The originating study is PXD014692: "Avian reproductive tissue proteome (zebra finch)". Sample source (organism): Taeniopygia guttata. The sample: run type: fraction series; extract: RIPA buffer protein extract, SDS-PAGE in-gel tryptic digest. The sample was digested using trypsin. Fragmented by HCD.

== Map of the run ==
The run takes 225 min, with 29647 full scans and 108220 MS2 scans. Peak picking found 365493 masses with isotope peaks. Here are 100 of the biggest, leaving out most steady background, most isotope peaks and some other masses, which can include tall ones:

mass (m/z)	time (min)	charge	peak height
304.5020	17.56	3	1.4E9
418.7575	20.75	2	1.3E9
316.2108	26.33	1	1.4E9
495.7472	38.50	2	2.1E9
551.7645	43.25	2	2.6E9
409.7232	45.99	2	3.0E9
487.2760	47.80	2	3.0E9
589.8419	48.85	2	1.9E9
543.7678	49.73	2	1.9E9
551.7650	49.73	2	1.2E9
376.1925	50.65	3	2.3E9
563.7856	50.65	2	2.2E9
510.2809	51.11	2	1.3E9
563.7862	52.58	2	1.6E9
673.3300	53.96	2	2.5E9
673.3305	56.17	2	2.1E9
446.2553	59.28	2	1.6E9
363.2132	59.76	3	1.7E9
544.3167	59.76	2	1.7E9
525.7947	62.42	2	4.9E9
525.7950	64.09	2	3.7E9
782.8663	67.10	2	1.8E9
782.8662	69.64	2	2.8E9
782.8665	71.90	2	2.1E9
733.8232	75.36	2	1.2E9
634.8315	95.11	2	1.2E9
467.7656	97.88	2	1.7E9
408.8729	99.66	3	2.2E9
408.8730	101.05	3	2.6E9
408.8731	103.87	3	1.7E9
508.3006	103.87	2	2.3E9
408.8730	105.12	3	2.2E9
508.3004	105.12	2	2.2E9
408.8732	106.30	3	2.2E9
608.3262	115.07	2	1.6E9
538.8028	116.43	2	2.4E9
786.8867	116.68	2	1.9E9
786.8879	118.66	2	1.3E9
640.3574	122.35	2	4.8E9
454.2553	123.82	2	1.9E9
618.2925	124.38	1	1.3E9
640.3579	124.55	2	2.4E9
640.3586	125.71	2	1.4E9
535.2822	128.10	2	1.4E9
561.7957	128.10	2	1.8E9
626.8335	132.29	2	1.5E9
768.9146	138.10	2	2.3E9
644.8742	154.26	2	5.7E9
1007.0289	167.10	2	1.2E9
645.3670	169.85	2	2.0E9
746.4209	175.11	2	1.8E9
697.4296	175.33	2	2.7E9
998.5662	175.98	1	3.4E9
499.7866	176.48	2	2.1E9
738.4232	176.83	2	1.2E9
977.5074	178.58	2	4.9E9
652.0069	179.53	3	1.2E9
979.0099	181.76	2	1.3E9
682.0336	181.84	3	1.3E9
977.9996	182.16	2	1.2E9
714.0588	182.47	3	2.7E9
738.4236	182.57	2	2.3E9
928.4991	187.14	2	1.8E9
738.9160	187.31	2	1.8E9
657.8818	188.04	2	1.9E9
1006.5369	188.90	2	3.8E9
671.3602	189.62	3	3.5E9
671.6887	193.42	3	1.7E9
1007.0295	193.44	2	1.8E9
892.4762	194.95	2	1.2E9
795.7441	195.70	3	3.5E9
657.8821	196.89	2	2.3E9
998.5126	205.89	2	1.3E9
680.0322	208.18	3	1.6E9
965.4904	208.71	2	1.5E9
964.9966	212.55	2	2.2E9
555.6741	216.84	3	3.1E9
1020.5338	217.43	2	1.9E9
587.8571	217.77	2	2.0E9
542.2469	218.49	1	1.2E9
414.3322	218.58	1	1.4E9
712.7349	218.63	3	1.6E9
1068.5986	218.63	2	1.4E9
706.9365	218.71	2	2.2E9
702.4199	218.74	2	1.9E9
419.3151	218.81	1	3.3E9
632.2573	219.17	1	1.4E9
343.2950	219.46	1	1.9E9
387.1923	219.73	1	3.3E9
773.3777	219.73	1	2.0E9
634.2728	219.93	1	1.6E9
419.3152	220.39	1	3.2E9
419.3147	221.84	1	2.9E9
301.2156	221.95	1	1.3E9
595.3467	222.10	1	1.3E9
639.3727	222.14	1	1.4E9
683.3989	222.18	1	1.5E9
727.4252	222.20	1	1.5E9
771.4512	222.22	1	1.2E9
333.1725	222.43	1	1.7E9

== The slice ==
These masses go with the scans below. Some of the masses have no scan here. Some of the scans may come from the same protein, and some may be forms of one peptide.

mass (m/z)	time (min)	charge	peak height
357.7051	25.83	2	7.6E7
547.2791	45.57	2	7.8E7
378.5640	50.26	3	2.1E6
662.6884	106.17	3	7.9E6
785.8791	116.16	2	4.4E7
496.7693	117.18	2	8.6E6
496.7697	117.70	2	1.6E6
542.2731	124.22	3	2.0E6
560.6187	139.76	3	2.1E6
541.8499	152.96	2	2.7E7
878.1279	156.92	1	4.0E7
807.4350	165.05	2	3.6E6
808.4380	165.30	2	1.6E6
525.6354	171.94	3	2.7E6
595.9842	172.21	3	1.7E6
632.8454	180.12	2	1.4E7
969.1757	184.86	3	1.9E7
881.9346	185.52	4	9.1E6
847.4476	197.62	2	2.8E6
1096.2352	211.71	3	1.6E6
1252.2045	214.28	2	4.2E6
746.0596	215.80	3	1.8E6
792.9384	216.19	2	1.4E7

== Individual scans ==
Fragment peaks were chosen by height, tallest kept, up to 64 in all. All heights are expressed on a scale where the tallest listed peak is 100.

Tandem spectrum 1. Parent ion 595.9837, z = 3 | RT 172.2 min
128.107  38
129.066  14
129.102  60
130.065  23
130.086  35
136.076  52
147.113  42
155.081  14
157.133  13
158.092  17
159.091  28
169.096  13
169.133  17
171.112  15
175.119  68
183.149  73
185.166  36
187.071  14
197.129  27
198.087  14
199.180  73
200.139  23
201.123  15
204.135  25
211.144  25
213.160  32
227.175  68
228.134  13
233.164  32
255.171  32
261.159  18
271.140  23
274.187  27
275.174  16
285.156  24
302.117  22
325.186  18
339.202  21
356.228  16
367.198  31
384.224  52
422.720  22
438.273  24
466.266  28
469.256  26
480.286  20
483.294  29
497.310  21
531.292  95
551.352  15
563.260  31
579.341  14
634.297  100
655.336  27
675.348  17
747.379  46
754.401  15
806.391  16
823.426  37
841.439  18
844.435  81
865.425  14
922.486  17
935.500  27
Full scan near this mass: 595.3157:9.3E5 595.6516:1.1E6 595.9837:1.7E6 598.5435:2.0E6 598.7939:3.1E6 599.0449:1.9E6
Best hit: AFIHWVSVPLAC[+57.0215]EVR via the M+2 peak
Posterior probability: 99%
Peaks accounted for:
158.09 → y1-NH3+
159.09 → Imm-W
175.12 → y1+
274.19 → y2+
422.72 → y7++
469.26 → b4+
563.26 → y4+
634.30 → y5+
655.34 → b5+
747.38 → y6+
754.40 → b6+
823.43 → b7-H2O+
841.44 → b7+
844.44 → y7+
922.49 → b8-H2O+

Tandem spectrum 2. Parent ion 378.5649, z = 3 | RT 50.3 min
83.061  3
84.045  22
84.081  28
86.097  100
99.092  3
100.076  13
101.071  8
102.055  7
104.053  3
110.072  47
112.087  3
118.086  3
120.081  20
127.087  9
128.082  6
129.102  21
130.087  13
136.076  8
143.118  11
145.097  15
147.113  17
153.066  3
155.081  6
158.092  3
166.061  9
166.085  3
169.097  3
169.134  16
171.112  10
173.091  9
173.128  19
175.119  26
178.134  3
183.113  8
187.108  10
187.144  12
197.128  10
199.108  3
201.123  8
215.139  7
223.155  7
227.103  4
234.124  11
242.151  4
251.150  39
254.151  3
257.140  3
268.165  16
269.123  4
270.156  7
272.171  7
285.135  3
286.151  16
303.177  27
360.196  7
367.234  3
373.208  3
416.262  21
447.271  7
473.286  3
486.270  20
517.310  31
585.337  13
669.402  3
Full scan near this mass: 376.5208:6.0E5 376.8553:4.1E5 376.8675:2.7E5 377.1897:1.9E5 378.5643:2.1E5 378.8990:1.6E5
Best hit: LHPVAVTLQR
Posterior probability: 99%
Peaks accounted for:
84.05 → Imm-Q-NH3
86.10 → Imm-L/I
101.07 → Imm-Q
110.07 → Imm-H
112.09 → Imm-R-NH3
143.12 → internal-VA-CO
158.09 → y1-NH3+
169.13 → internal-PV-CO
171.11 → internal-VA
173.13 → internal-VT-CO
175.12 → y1+
183.11 → internal-VT-H2O
187.14 → internal-TL-CO
197.13 → internal-PV
201.12 → internal-VT
215.14 → internal-TL
223.16 → a2+
242.15 → internal-LQ
251.15 → b2+
268.17 → internal-PVA
286.15 → y2-NH3+
303.18 → y2+
367.23 → internal-PVAV
416.26 → y3+
447.27 → b4+
517.31 → y4+
669.40 → y6-H2O+

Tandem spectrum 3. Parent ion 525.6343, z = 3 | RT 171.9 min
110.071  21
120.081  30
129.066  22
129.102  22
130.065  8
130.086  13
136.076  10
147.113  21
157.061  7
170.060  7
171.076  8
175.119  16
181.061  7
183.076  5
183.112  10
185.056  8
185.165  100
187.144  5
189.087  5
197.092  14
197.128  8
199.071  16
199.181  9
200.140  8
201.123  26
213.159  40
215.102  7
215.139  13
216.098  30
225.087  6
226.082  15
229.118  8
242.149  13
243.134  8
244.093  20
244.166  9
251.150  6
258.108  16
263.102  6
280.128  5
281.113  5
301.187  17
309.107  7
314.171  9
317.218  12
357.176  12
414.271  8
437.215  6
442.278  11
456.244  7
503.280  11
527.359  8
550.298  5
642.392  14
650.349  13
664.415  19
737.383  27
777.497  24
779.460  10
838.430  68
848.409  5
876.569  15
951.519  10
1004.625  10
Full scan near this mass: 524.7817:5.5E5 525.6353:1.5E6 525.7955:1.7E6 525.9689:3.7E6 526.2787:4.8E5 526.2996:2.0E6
Best hit: NEVDLQVLHLLGPK
Posterior probability: 99%
Peaks accounted for:
110.07 → Imm-H
129.10 → y1-H2O+
130.09 → y1-NH3+
147.11 → y1+
216.10 → a2+
226.08 → b2-H2O+
244.09 → b2+
244.17 → y2+
301.19 → y3+
357.18 → internal-DLQ
414.27 → y4+
456.24 → internal-VDLQ
527.36 → y5+
664.42 → y6+
777.50 → y7+
876.57 → y8+
1004.63 → y9+
Likely also present: VLTSFGEAVK [z=2] - b2+ 213.16, y3+ 317.22, y5+ 503.28, y6+ 650.35, y7+ 737.38, y8+ 838.43, y9+ 951.52

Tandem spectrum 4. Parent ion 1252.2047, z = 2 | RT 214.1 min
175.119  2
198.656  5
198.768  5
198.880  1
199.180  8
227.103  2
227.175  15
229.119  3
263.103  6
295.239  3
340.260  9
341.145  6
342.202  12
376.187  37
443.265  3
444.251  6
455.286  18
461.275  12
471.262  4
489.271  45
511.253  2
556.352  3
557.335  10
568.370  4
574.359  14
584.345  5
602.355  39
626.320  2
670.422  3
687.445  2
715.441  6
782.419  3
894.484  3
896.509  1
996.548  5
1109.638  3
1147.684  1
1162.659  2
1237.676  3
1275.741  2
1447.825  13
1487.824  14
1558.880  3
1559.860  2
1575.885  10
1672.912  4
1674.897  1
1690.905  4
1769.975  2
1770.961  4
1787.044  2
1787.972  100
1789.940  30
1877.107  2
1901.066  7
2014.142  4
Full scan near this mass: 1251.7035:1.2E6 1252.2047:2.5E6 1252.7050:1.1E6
Best hit: FDLILIPDQPIQLTLRPLDGQP via the M+1 peak
Posterior probability: 99%
Peaks accounted for:
199.18 → internal-LI-CO
227.10 → y2-NH3+
227.18 → internal-LI
229.12 → internal-DL
263.10 → b2+
340.26 → internal-LIL
341.15 → internal-PDQ
342.20 → internal-DLI
376.19 → b3+
455.29 → internal-DLIL
461.28 → a4+
471.26 → b4-H2O+
489.27 → b4+
511.25 → y5-H2O+
574.36 → a5+
584.35 → b5-H2O+
602.36 → b5+
626.32 → y6+
687.45 → a6+
715.44 → b6+
782.42 → y7+
894.48 → y16++
996.55 → y9+
1109.64 → y10+
1237.68 → y11+
1447.83 → y13+
1558.88 → y14-NH3+
1575.89 → y14+
1672.91 → y15-H2O+
1690.91 → y15+
1769.98 → y16-H2O+
1770.96 → y16-NH3+
1787.97 → y16+
1877.11 → b16+
1901.07 → y17+
2014.14 → y18+

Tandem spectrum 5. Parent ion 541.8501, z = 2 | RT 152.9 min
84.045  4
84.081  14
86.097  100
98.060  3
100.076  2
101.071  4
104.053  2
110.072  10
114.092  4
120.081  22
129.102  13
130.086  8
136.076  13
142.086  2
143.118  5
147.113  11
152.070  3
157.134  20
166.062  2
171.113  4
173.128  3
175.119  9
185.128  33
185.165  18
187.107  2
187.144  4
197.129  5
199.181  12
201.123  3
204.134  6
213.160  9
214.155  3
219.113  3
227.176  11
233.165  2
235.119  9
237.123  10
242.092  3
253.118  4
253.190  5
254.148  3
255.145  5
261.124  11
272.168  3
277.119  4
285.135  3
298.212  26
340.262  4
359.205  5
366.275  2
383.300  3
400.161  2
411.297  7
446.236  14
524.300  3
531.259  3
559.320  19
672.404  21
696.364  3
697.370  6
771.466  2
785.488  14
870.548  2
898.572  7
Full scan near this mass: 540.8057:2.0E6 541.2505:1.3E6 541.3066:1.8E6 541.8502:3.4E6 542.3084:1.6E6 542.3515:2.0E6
Best hit: ALLLLLSSPR
Posterior probability: 99%
Peaks accounted for:
86.10 → Imm-L/I
157.13 → a2+
173.13 → internal-LS-CO
175.12 → y1+
185.13 → b2+
199.18 → internal-LL-CO
201.12 → internal-LS
227.18 → internal-LL
255.15 → y2-NH3+
298.21 → b3+
340.26 → internal-LLL
359.21 → y3+
383.30 → a4+
411.30 → b4+
446.24 → y4+
559.32 → y5+
672.40 → y6+
785.49 → y7+
898.57 → y8+

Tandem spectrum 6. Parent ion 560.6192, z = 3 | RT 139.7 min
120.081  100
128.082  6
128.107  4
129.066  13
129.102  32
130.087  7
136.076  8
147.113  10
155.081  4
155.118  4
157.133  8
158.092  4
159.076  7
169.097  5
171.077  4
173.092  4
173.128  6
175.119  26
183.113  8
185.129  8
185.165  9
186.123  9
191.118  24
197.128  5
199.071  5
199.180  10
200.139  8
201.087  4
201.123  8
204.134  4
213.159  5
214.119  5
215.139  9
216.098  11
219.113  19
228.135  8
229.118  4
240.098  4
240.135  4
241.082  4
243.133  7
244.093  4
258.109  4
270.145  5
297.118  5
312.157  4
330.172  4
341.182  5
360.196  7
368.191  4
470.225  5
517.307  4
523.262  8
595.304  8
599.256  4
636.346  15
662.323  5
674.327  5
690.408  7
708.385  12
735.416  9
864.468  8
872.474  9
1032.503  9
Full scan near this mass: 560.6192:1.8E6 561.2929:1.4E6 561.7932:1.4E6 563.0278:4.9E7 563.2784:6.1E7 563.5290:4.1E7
Best hit: FALESVC[+57.0215]HVLYGQR via the M+1 peak
Posterior probability: 99%
Peaks accounted for:
120.08 → Imm-F
136.08 → Imm-Y
157.13 → internal-AL-CO
158.09 → y1-NH3+
175.12 → y1+
185.13 → internal-AL
185.17 → internal-VL-CO
191.12 → a2+
213.16 → internal-VL
215.14 → internal-LE-CO
219.11 → b2+
243.13 → internal-LE
360.20 → y3+
523.26 → y4+
636.35 → y5+
674.33 → y11++
735.42 → y6+
872.47 → y7+
1032.50 → y8+

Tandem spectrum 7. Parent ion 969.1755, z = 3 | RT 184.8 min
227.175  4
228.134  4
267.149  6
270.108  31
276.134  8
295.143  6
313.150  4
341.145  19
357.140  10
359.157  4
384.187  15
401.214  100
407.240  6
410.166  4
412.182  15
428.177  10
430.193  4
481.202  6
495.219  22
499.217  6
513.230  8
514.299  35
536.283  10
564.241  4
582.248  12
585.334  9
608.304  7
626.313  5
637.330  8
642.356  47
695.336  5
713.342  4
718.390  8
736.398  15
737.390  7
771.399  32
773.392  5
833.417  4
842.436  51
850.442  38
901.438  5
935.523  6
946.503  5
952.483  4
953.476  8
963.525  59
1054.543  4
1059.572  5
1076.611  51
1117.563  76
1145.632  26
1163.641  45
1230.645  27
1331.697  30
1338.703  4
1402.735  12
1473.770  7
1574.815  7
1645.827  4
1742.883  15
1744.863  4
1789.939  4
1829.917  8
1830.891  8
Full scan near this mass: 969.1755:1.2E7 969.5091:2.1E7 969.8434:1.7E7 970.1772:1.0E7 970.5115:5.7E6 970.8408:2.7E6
Best hit: LGVHETVNIISPGDAATLFQAEGALPER
Posterior probability: 99%
Peaks accounted for:
227.18 → internal-II
228.13 → internal-NI
270.11 → internal-PGD
276.13 → internal-FQ
341.15 → internal-PGDA
357.14 → internal-SPGD
359.16 → internal-DAAT
384.19 → y3-NH3+
401.21 → y3+
407.24 → b4+
412.18 → internal-PGDAA
513.23 → internal-PGDAAT
514.30 → y4+
536.28 → b5+
585.33 → y5+
637.33 → b6+
642.36 → y6+
718.39 → b7-H2O+
736.40 → b7+
737.39 → y14++
771.40 → y7+
833.42 → b8-NH3+
842.44 → y8+
850.44 → b8+
946.50 → b9-NH3+
952.48 → y9-H2O+
953.48 → y9-NH3+
963.53 → b9+
1076.61 → b10+
1117.56 → y10+
1145.63 → b11-H2O+
1163.64 → b11+
1230.65 → y11+
1331.70 → y12+
1402.74 → y13+
1473.77 → y14+
1574.82 → b16+
1645.83 → y16+
1742.88 → y17+
1829.92 → y18+

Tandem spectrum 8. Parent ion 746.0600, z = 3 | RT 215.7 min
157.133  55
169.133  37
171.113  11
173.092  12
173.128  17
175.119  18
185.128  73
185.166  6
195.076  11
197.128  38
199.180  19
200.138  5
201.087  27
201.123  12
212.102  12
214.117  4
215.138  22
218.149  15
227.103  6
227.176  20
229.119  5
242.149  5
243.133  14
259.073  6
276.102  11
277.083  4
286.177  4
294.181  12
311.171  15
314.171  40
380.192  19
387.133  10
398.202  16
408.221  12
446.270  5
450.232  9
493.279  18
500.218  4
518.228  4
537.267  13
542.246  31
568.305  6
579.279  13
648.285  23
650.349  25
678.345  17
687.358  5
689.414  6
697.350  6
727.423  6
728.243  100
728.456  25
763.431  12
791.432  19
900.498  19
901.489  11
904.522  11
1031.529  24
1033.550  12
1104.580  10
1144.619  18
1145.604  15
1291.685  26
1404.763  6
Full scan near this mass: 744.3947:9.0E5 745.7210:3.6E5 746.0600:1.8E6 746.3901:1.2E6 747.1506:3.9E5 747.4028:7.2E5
Best hit: IAELEM[+15.9949]QLFLMHILENFK via the M+1 peak
Posterior probability: 99%
Peaks accounted for:
157.13 → a2+
185.13 → b2+
286.18 → a3+
294.18 → y2+
314.17 → b3+
408.22 → y3+
493.28 → internal-HILE
518.23 → internal-LEM[+15.9949]Q
537.27 → y4+
650.35 → y5+
763.43 → y6+
900.50 → y7+
1031.53 → y8+
1144.62 → y9+
1291.69 → y10+
1404.76 → y11+

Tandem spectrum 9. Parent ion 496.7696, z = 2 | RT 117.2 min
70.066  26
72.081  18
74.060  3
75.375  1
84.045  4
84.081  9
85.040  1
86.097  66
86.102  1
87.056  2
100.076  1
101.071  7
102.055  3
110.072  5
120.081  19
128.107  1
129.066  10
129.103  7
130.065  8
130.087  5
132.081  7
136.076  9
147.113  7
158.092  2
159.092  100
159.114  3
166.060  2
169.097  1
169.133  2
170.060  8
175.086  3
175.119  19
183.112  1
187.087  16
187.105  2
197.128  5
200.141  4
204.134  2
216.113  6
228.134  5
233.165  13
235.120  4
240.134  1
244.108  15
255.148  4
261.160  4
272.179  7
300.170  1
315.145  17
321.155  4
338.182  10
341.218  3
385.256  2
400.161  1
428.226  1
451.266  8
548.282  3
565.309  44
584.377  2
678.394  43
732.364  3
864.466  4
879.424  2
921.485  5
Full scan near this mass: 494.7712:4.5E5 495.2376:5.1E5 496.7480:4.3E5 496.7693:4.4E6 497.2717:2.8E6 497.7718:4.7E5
Best hit: AGWLNLYR
Posterior probability: 99%
Peaks accounted for:
86.10 → Imm-L/I
87.06 → Imm-N
101.07 → a2+
129.07 → b2+
136.08 → Imm-Y
158.09 → y1-NH3+
159.09 → Imm-W
175.12 → y1+
200.14 → internal-LN-CO
216.11 → internal-GW-CO
228.13 → internal-LN
244.11 → internal-GW
300.17 → internal-WL
315.15 → b3+
321.16 → y2-NH3+
338.18 → y2+
341.22 → internal-LNL
428.23 → b4+
451.27 → y3+
548.28 → y4-NH3+
565.31 → y4+
678.39 → y5+
864.47 → y6+
921.49 → y7+

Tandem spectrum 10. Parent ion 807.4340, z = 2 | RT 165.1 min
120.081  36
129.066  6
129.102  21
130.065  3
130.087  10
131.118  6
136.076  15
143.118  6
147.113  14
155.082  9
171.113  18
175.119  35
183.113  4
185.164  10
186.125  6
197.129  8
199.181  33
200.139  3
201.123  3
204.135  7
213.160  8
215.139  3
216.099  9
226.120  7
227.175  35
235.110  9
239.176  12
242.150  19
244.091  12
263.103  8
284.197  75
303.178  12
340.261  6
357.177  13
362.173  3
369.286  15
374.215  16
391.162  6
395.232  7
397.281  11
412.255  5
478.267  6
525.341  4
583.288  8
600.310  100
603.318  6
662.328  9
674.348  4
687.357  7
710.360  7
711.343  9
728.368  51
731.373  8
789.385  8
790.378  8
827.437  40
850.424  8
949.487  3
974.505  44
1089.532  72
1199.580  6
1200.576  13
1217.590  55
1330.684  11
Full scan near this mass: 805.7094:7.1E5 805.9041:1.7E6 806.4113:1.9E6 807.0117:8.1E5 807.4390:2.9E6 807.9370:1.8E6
Best hit: LGLLQDFVQPEAQR
Posterior probability: 99%
Peaks accounted for:
120.08 → Imm-F
143.12 → a2+
171.11 → b2+
175.12 → y1+
199.18 → internal-LL-CO
216.10 → internal-QD-CO
226.12 → internal-QP
227.18 → internal-LL
235.11 → internal-DF-CO
242.15 → internal-LQ
244.09 → internal-QD
263.10 → internal-DF
284.20 → b3+
303.18 → y2+
357.18 → internal-LQD
362.17 → internal-DFV
369.29 → a4+
374.22 → y3+
391.16 → internal-QDF
397.28 → b4+
412.26 → internal-GLLQ
525.34 → b5+
583.29 → y5-NH3+
600.31 → y5+
710.36 → y6-H2O+
711.34 → y6-NH3+
728.37 → y6+
827.44 → y7+
974.51 → y8+
1089.53 → y9+
1199.58 → y10-H2O+
1217.59 → y10+
1330.68 → y11+

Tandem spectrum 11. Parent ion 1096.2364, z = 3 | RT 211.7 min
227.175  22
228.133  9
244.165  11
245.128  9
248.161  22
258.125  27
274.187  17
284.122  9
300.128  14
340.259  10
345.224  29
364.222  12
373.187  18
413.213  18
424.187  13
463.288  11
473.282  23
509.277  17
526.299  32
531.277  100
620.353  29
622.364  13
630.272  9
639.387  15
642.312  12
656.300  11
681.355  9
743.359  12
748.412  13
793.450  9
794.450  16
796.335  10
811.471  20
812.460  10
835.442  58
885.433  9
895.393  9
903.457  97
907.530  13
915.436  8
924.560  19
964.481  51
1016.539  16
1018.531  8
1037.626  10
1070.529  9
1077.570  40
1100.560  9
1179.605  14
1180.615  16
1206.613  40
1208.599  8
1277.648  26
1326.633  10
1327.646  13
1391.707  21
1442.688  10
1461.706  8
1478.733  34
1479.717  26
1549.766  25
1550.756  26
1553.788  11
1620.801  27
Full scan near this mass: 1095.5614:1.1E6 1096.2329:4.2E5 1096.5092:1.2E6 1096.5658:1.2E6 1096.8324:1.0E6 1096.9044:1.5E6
Best hit: LINNAITALLSQEGDIAASNAELESQFQAVR
Posterior probability: 99%
Peaks accounted for:
227.18 → b2+
228.13 → internal-IN
274.19 → y2+
300.13 → internal-NNA
345.22 → y3+
413.21 → internal-INNA
473.28 → y4+
509.28 → b5-NH3+
526.30 → b5+
620.35 → y5+
622.36 → b6-NH3+
639.39 → b6+
748.41 → y6+
793.45 → b8-H2O+
794.45 → b8-NH3+
811.47 → b8+
835.44 → y7+
907.53 → b9-NH3+
924.56 → b9+
964.48 → y8+
1037.63 → b10+
1077.57 → y9+
1206.61 → y10+
1277.65 → y11+
1391.71 → y12+
1461.71 → y13-NH3+
1478.73 → y13+
1549.77 → y14+
1550.76 → y14+ M+1
1620.80 → y15+

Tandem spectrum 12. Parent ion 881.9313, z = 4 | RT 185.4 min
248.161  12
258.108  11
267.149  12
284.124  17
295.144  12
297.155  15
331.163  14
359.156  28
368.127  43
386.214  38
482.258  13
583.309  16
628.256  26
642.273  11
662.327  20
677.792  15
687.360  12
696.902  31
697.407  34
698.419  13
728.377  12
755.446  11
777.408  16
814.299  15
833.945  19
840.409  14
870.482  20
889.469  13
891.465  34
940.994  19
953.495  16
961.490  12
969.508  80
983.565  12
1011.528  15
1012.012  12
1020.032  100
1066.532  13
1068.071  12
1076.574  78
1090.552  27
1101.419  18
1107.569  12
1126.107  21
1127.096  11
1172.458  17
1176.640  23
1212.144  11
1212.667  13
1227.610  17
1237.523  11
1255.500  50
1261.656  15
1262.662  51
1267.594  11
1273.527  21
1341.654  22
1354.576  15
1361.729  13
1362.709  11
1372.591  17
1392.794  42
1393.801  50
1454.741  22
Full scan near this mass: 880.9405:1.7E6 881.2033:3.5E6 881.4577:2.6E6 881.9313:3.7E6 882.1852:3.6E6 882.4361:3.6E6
Best hit: no reliable match

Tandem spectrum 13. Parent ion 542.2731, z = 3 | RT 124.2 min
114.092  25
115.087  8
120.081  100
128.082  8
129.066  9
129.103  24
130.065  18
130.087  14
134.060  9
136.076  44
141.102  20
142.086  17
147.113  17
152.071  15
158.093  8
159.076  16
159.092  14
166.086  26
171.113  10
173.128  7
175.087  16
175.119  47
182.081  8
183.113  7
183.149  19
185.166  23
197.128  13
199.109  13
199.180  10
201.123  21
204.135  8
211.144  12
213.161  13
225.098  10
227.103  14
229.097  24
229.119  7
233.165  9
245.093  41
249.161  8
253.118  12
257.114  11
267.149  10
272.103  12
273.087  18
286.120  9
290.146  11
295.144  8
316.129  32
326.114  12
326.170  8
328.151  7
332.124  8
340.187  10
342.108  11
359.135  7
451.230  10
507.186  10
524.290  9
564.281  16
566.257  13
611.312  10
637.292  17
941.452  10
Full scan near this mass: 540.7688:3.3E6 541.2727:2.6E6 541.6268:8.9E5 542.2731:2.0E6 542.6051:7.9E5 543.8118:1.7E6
Best hit: SHPLEPLDVADFER
Posterior probability: 90%
Peaks accounted for:
120.08 → Imm-F
158.09 → y1-NH3+
175.12 → y1+
225.10 → b2+
326.17 → internal-PLD
340.19 → internal-PLE
451.23 → y3+
564.28 → b5+
566.26 → y4+
637.29 → y5+

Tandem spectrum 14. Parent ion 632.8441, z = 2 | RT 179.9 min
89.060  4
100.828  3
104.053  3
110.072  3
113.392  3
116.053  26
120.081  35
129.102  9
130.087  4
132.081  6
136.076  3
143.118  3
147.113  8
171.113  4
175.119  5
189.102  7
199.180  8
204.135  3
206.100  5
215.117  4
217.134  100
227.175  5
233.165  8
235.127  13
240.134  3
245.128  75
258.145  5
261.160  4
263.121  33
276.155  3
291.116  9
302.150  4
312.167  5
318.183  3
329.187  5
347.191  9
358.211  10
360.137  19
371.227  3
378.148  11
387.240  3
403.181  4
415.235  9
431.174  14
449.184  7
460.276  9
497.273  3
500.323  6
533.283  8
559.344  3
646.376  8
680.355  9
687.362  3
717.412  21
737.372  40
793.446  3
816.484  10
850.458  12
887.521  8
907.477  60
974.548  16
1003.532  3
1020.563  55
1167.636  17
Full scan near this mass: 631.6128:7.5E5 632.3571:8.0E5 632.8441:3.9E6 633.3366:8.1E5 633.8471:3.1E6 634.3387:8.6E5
Best hit: PFLGLGFGFGPR
Posterior probability: 99%
Peaks accounted for:
120.08 → Imm-F
143.12 → internal-LG-CO
171.11 → internal-LG
175.12 → y1+
217.13 → a2+
233.17 → internal-FL-CO
245.13 → b2+
261.16 → internal-FL
302.15 → internal-FGP
312.17 → y3-NH3+
318.18 → internal-FLG
358.21 → b3+
387.24 → a4+
415.24 → b4+
533.28 → y5+
680.36 → y6+
737.37 → y7+
850.46 → y8+
907.48 → y9+
1003.53 → y10-NH3+
1020.56 → y10+
1167.64 → y11+

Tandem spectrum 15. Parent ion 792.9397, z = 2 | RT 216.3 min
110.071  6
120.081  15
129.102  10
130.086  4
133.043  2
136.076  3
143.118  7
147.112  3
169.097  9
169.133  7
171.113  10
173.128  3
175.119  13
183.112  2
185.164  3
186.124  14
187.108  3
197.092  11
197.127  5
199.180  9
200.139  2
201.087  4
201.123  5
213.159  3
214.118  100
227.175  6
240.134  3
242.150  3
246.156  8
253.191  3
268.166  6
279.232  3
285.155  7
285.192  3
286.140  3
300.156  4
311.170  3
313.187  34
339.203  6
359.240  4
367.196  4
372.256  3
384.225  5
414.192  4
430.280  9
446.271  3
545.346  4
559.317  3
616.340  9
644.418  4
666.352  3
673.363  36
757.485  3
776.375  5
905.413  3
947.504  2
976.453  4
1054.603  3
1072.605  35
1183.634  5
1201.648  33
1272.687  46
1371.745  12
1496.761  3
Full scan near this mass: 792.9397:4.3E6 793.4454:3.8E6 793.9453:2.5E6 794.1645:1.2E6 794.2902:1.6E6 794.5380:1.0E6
Best hit: unassigned

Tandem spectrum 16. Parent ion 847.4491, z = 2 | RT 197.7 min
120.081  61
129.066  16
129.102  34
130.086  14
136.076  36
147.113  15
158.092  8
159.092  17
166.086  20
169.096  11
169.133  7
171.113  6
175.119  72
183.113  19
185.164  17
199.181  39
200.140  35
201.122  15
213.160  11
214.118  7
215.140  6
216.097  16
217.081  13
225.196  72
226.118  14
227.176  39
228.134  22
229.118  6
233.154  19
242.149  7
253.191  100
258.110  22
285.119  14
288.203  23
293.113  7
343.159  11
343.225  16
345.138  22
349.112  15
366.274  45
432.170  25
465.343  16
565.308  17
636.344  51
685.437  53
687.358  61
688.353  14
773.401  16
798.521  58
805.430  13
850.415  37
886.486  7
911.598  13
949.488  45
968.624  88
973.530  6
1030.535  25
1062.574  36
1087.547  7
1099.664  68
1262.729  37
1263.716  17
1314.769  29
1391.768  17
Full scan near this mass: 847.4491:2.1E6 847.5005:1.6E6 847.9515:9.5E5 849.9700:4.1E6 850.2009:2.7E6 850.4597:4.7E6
Best hit: SSQEYMGILGNLILR
Posterior probability: 99%
Peaks accounted for:
136.08 → Imm-Y
158.09 → y1-NH3+
175.12 → y1+
285.12 → b3-H2O+
288.20 → y2+
345.14 → internal-SQE
432.17 → b4+
685.44 → y6+
798.52 → y7+
911.60 → y8+
968.62 → y9+
1099.66 → y10+
1262.73 → y11+
1391.77 → y12+

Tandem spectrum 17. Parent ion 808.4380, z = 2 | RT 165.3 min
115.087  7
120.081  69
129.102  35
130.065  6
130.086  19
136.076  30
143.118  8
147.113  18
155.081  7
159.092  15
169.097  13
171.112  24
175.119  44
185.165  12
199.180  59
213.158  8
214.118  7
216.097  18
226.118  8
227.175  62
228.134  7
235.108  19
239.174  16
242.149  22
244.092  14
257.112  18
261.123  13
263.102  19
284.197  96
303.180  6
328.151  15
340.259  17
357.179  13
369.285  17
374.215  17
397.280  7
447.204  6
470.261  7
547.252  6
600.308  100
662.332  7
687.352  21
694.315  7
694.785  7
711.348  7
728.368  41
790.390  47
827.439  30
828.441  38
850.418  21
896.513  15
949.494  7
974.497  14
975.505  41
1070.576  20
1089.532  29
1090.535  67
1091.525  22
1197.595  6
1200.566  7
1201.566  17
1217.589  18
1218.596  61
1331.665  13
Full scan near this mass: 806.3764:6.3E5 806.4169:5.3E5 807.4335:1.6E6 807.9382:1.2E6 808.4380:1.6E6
Best hit: LGLLQDFVQPEAQR via the M+2 peak
Posterior probability: 99%
Peaks accounted for:
120.08 → Imm-F
143.12 → a2+
171.11 → b2+
175.12 → y1+
284.20 → b3+
303.18 → y2+
357.18 → internal-LQD
369.29 → a4+
374.22 → y3+
397.28 → b4+
470.26 → internal-LLQD
600.31 → y5+
711.35 → y6-NH3+
728.37 → y6+
827.44 → y7+
828.44 → y7+ M+1
974.50 → y8+
975.51 → y8+ M+1
1089.53 → y9+
1090.54 → y9+ M+1
1200.57 → y10-NH3+
1201.57 → y10-NH3+ M+1
1217.59 → y10+
1218.60 → y10+ M+1

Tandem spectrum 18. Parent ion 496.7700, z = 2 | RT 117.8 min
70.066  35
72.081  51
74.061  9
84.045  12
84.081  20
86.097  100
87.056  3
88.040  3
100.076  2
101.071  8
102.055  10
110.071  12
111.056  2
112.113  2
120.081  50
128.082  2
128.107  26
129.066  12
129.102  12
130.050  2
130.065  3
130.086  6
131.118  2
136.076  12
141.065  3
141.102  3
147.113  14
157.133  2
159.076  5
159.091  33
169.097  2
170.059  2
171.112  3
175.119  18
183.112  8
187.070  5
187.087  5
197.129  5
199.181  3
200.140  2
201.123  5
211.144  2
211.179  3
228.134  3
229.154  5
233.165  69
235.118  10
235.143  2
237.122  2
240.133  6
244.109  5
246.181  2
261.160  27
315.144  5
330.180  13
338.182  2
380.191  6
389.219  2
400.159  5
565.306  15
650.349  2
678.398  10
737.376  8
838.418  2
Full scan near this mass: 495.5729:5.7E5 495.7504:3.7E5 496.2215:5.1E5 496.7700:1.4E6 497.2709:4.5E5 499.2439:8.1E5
Same precursor as scan 9. The peaks in common include scan 9's b2+, b3+, y1+, y2+, y4+ and y5+.
Best hit: AGWLNLYR
Posterior probability: 98%
Peaks accounted for:
86.10 → Imm-L/I
87.06 → Imm-N
101.07 → a2+
111.06 → b2-H2O+
129.07 → b2+
136.08 → Imm-Y
159.09 → Imm-W
175.12 → y1+
315.14 → b3+
338.18 → y2+
565.31 → y4+
678.40 → y5+

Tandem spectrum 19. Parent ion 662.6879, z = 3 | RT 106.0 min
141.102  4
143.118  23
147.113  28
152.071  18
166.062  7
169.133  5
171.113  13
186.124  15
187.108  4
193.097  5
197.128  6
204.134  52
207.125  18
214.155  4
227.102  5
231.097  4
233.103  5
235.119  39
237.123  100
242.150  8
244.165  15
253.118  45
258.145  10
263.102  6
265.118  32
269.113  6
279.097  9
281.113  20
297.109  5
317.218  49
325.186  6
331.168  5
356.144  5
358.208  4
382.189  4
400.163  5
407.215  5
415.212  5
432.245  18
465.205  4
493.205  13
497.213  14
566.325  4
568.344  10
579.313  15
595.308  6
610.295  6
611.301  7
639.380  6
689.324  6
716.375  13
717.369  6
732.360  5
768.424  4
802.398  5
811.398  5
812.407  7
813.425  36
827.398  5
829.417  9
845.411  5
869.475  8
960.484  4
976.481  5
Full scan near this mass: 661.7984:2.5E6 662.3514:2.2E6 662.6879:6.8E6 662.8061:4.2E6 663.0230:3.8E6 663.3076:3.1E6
Best hit: KEALEFEQYLNLRFGK via the M+1 peak
Posterior probability: 25%
Peaks accounted for:
147.11 → y1+
186.12 → y2-H2O+
187.11 → y2-NH3+
204.13 → y2+
258.15 → b2+
415.21 → b7-H2O++
829.42 → b7-H2O+

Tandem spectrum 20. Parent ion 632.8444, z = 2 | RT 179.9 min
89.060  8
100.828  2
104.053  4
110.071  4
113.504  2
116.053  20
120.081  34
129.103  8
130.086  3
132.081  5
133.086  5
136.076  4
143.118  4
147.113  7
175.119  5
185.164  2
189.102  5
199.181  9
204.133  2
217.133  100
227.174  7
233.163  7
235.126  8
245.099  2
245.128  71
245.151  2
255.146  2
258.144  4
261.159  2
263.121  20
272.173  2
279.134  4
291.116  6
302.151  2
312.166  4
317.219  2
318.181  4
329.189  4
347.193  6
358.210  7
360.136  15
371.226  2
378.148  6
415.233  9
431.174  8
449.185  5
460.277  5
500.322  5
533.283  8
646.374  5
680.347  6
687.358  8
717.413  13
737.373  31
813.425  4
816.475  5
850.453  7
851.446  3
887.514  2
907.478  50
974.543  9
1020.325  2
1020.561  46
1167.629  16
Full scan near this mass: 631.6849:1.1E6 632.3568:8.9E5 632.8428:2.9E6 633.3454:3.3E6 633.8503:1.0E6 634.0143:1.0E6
Same precursor as scan 14 and at about the same time. The peaks in common include that scan's y1+, y5+, y6+, y7+, y8+, y9+, y10+ and y11+.
Best hit: PFLGLGFGFGPR
Posterior probability: 99%
Peaks accounted for:
120.08 → Imm-F
175.12 → y1+
217.13 → a2+
233.16 → internal-FL-CO
245.13 → b2+
255.15 → y2-NH3+
261.16 → internal-FL
272.17 → y2+
302.15 → internal-FGP
312.17 → y3-NH3+
318.18 → internal-FLG
329.19 → y3+
358.21 → b3+
415.23 → b4+
533.28 → y5+
680.35 → y6+
737.37 → y7+
850.45 → y8+
907.48 → y9+
1020.56 → y10+
1167.63 → y11+

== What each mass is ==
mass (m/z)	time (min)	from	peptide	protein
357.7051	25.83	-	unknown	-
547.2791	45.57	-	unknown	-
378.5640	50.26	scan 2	LHPVAVTLQR	CYP11A1
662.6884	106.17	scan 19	KEALEFEQYLNLRFGK via the M+1 peak (only a guess)	DNAJC13, if the peptide is right
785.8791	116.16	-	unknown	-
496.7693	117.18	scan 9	AGWLNLYR	CYP11A1
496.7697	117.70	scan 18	AGWLNLYR	CYP11A1
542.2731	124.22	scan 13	SHPLEPLDVADFER	QARS1
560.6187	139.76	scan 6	FALESVC[+57.0215]HVLYGQR via the M+1 peak	CYP11A1
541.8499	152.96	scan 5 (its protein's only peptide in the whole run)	ALLLLLSSPR	Secreted protein (A0A674GT90) (rests on one peptide)
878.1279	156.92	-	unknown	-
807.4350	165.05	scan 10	LGLLQDFVQPEAQR	CYP11A1
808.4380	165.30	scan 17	LGLLQDFVQPEAQR via the M+2 peak	CYP11A1
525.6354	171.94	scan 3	NEVDLQVLHLLGPK	QARS1
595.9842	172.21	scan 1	AFIHWVSVPLAC[+57.0215]EVR via the M+2 peak	QARS1
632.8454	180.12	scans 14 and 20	PFLGLGFGFGPR	CYP11A1
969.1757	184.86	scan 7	LGVHETVNIISPGDAATLFQAEGALPER	CYP11A1
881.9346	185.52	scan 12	unknown	-
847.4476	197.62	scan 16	SSQEYMGILGNLILR	CYP11A1
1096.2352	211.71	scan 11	LINNAITALLSQEGDIAASNAELESQFQAVR	DNAJC13
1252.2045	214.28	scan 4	FDLILIPDQPIQLTLRPLDGQP via the M+1 peak	CYP11A1
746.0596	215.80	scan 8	IAELEM[+15.9949]QLFLMHILENFK via the M+1 peak	CYP11A1
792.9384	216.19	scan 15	unknown	-

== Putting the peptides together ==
- Scans 1, 3 and 13: 3 peptides of Glutamine--tRNA ligase (QARS1, H0ZF52). These scans cover residues 117-130, 188-201 and 696-710 of its 795 residues.
- Scans 2, 4, 6, 7, 8, 9, 10, 14, 16, 17, 18 and 20: 9 peptides of Cholesterol side-chain cleavage enzyme, mitochondrial (CYP11A1, A0A674H525). These scans cover residues 69-76, 105-132, 217-244, 306-320, 399-408, 459-470, 477-494 and 507-528 of its 528 residues.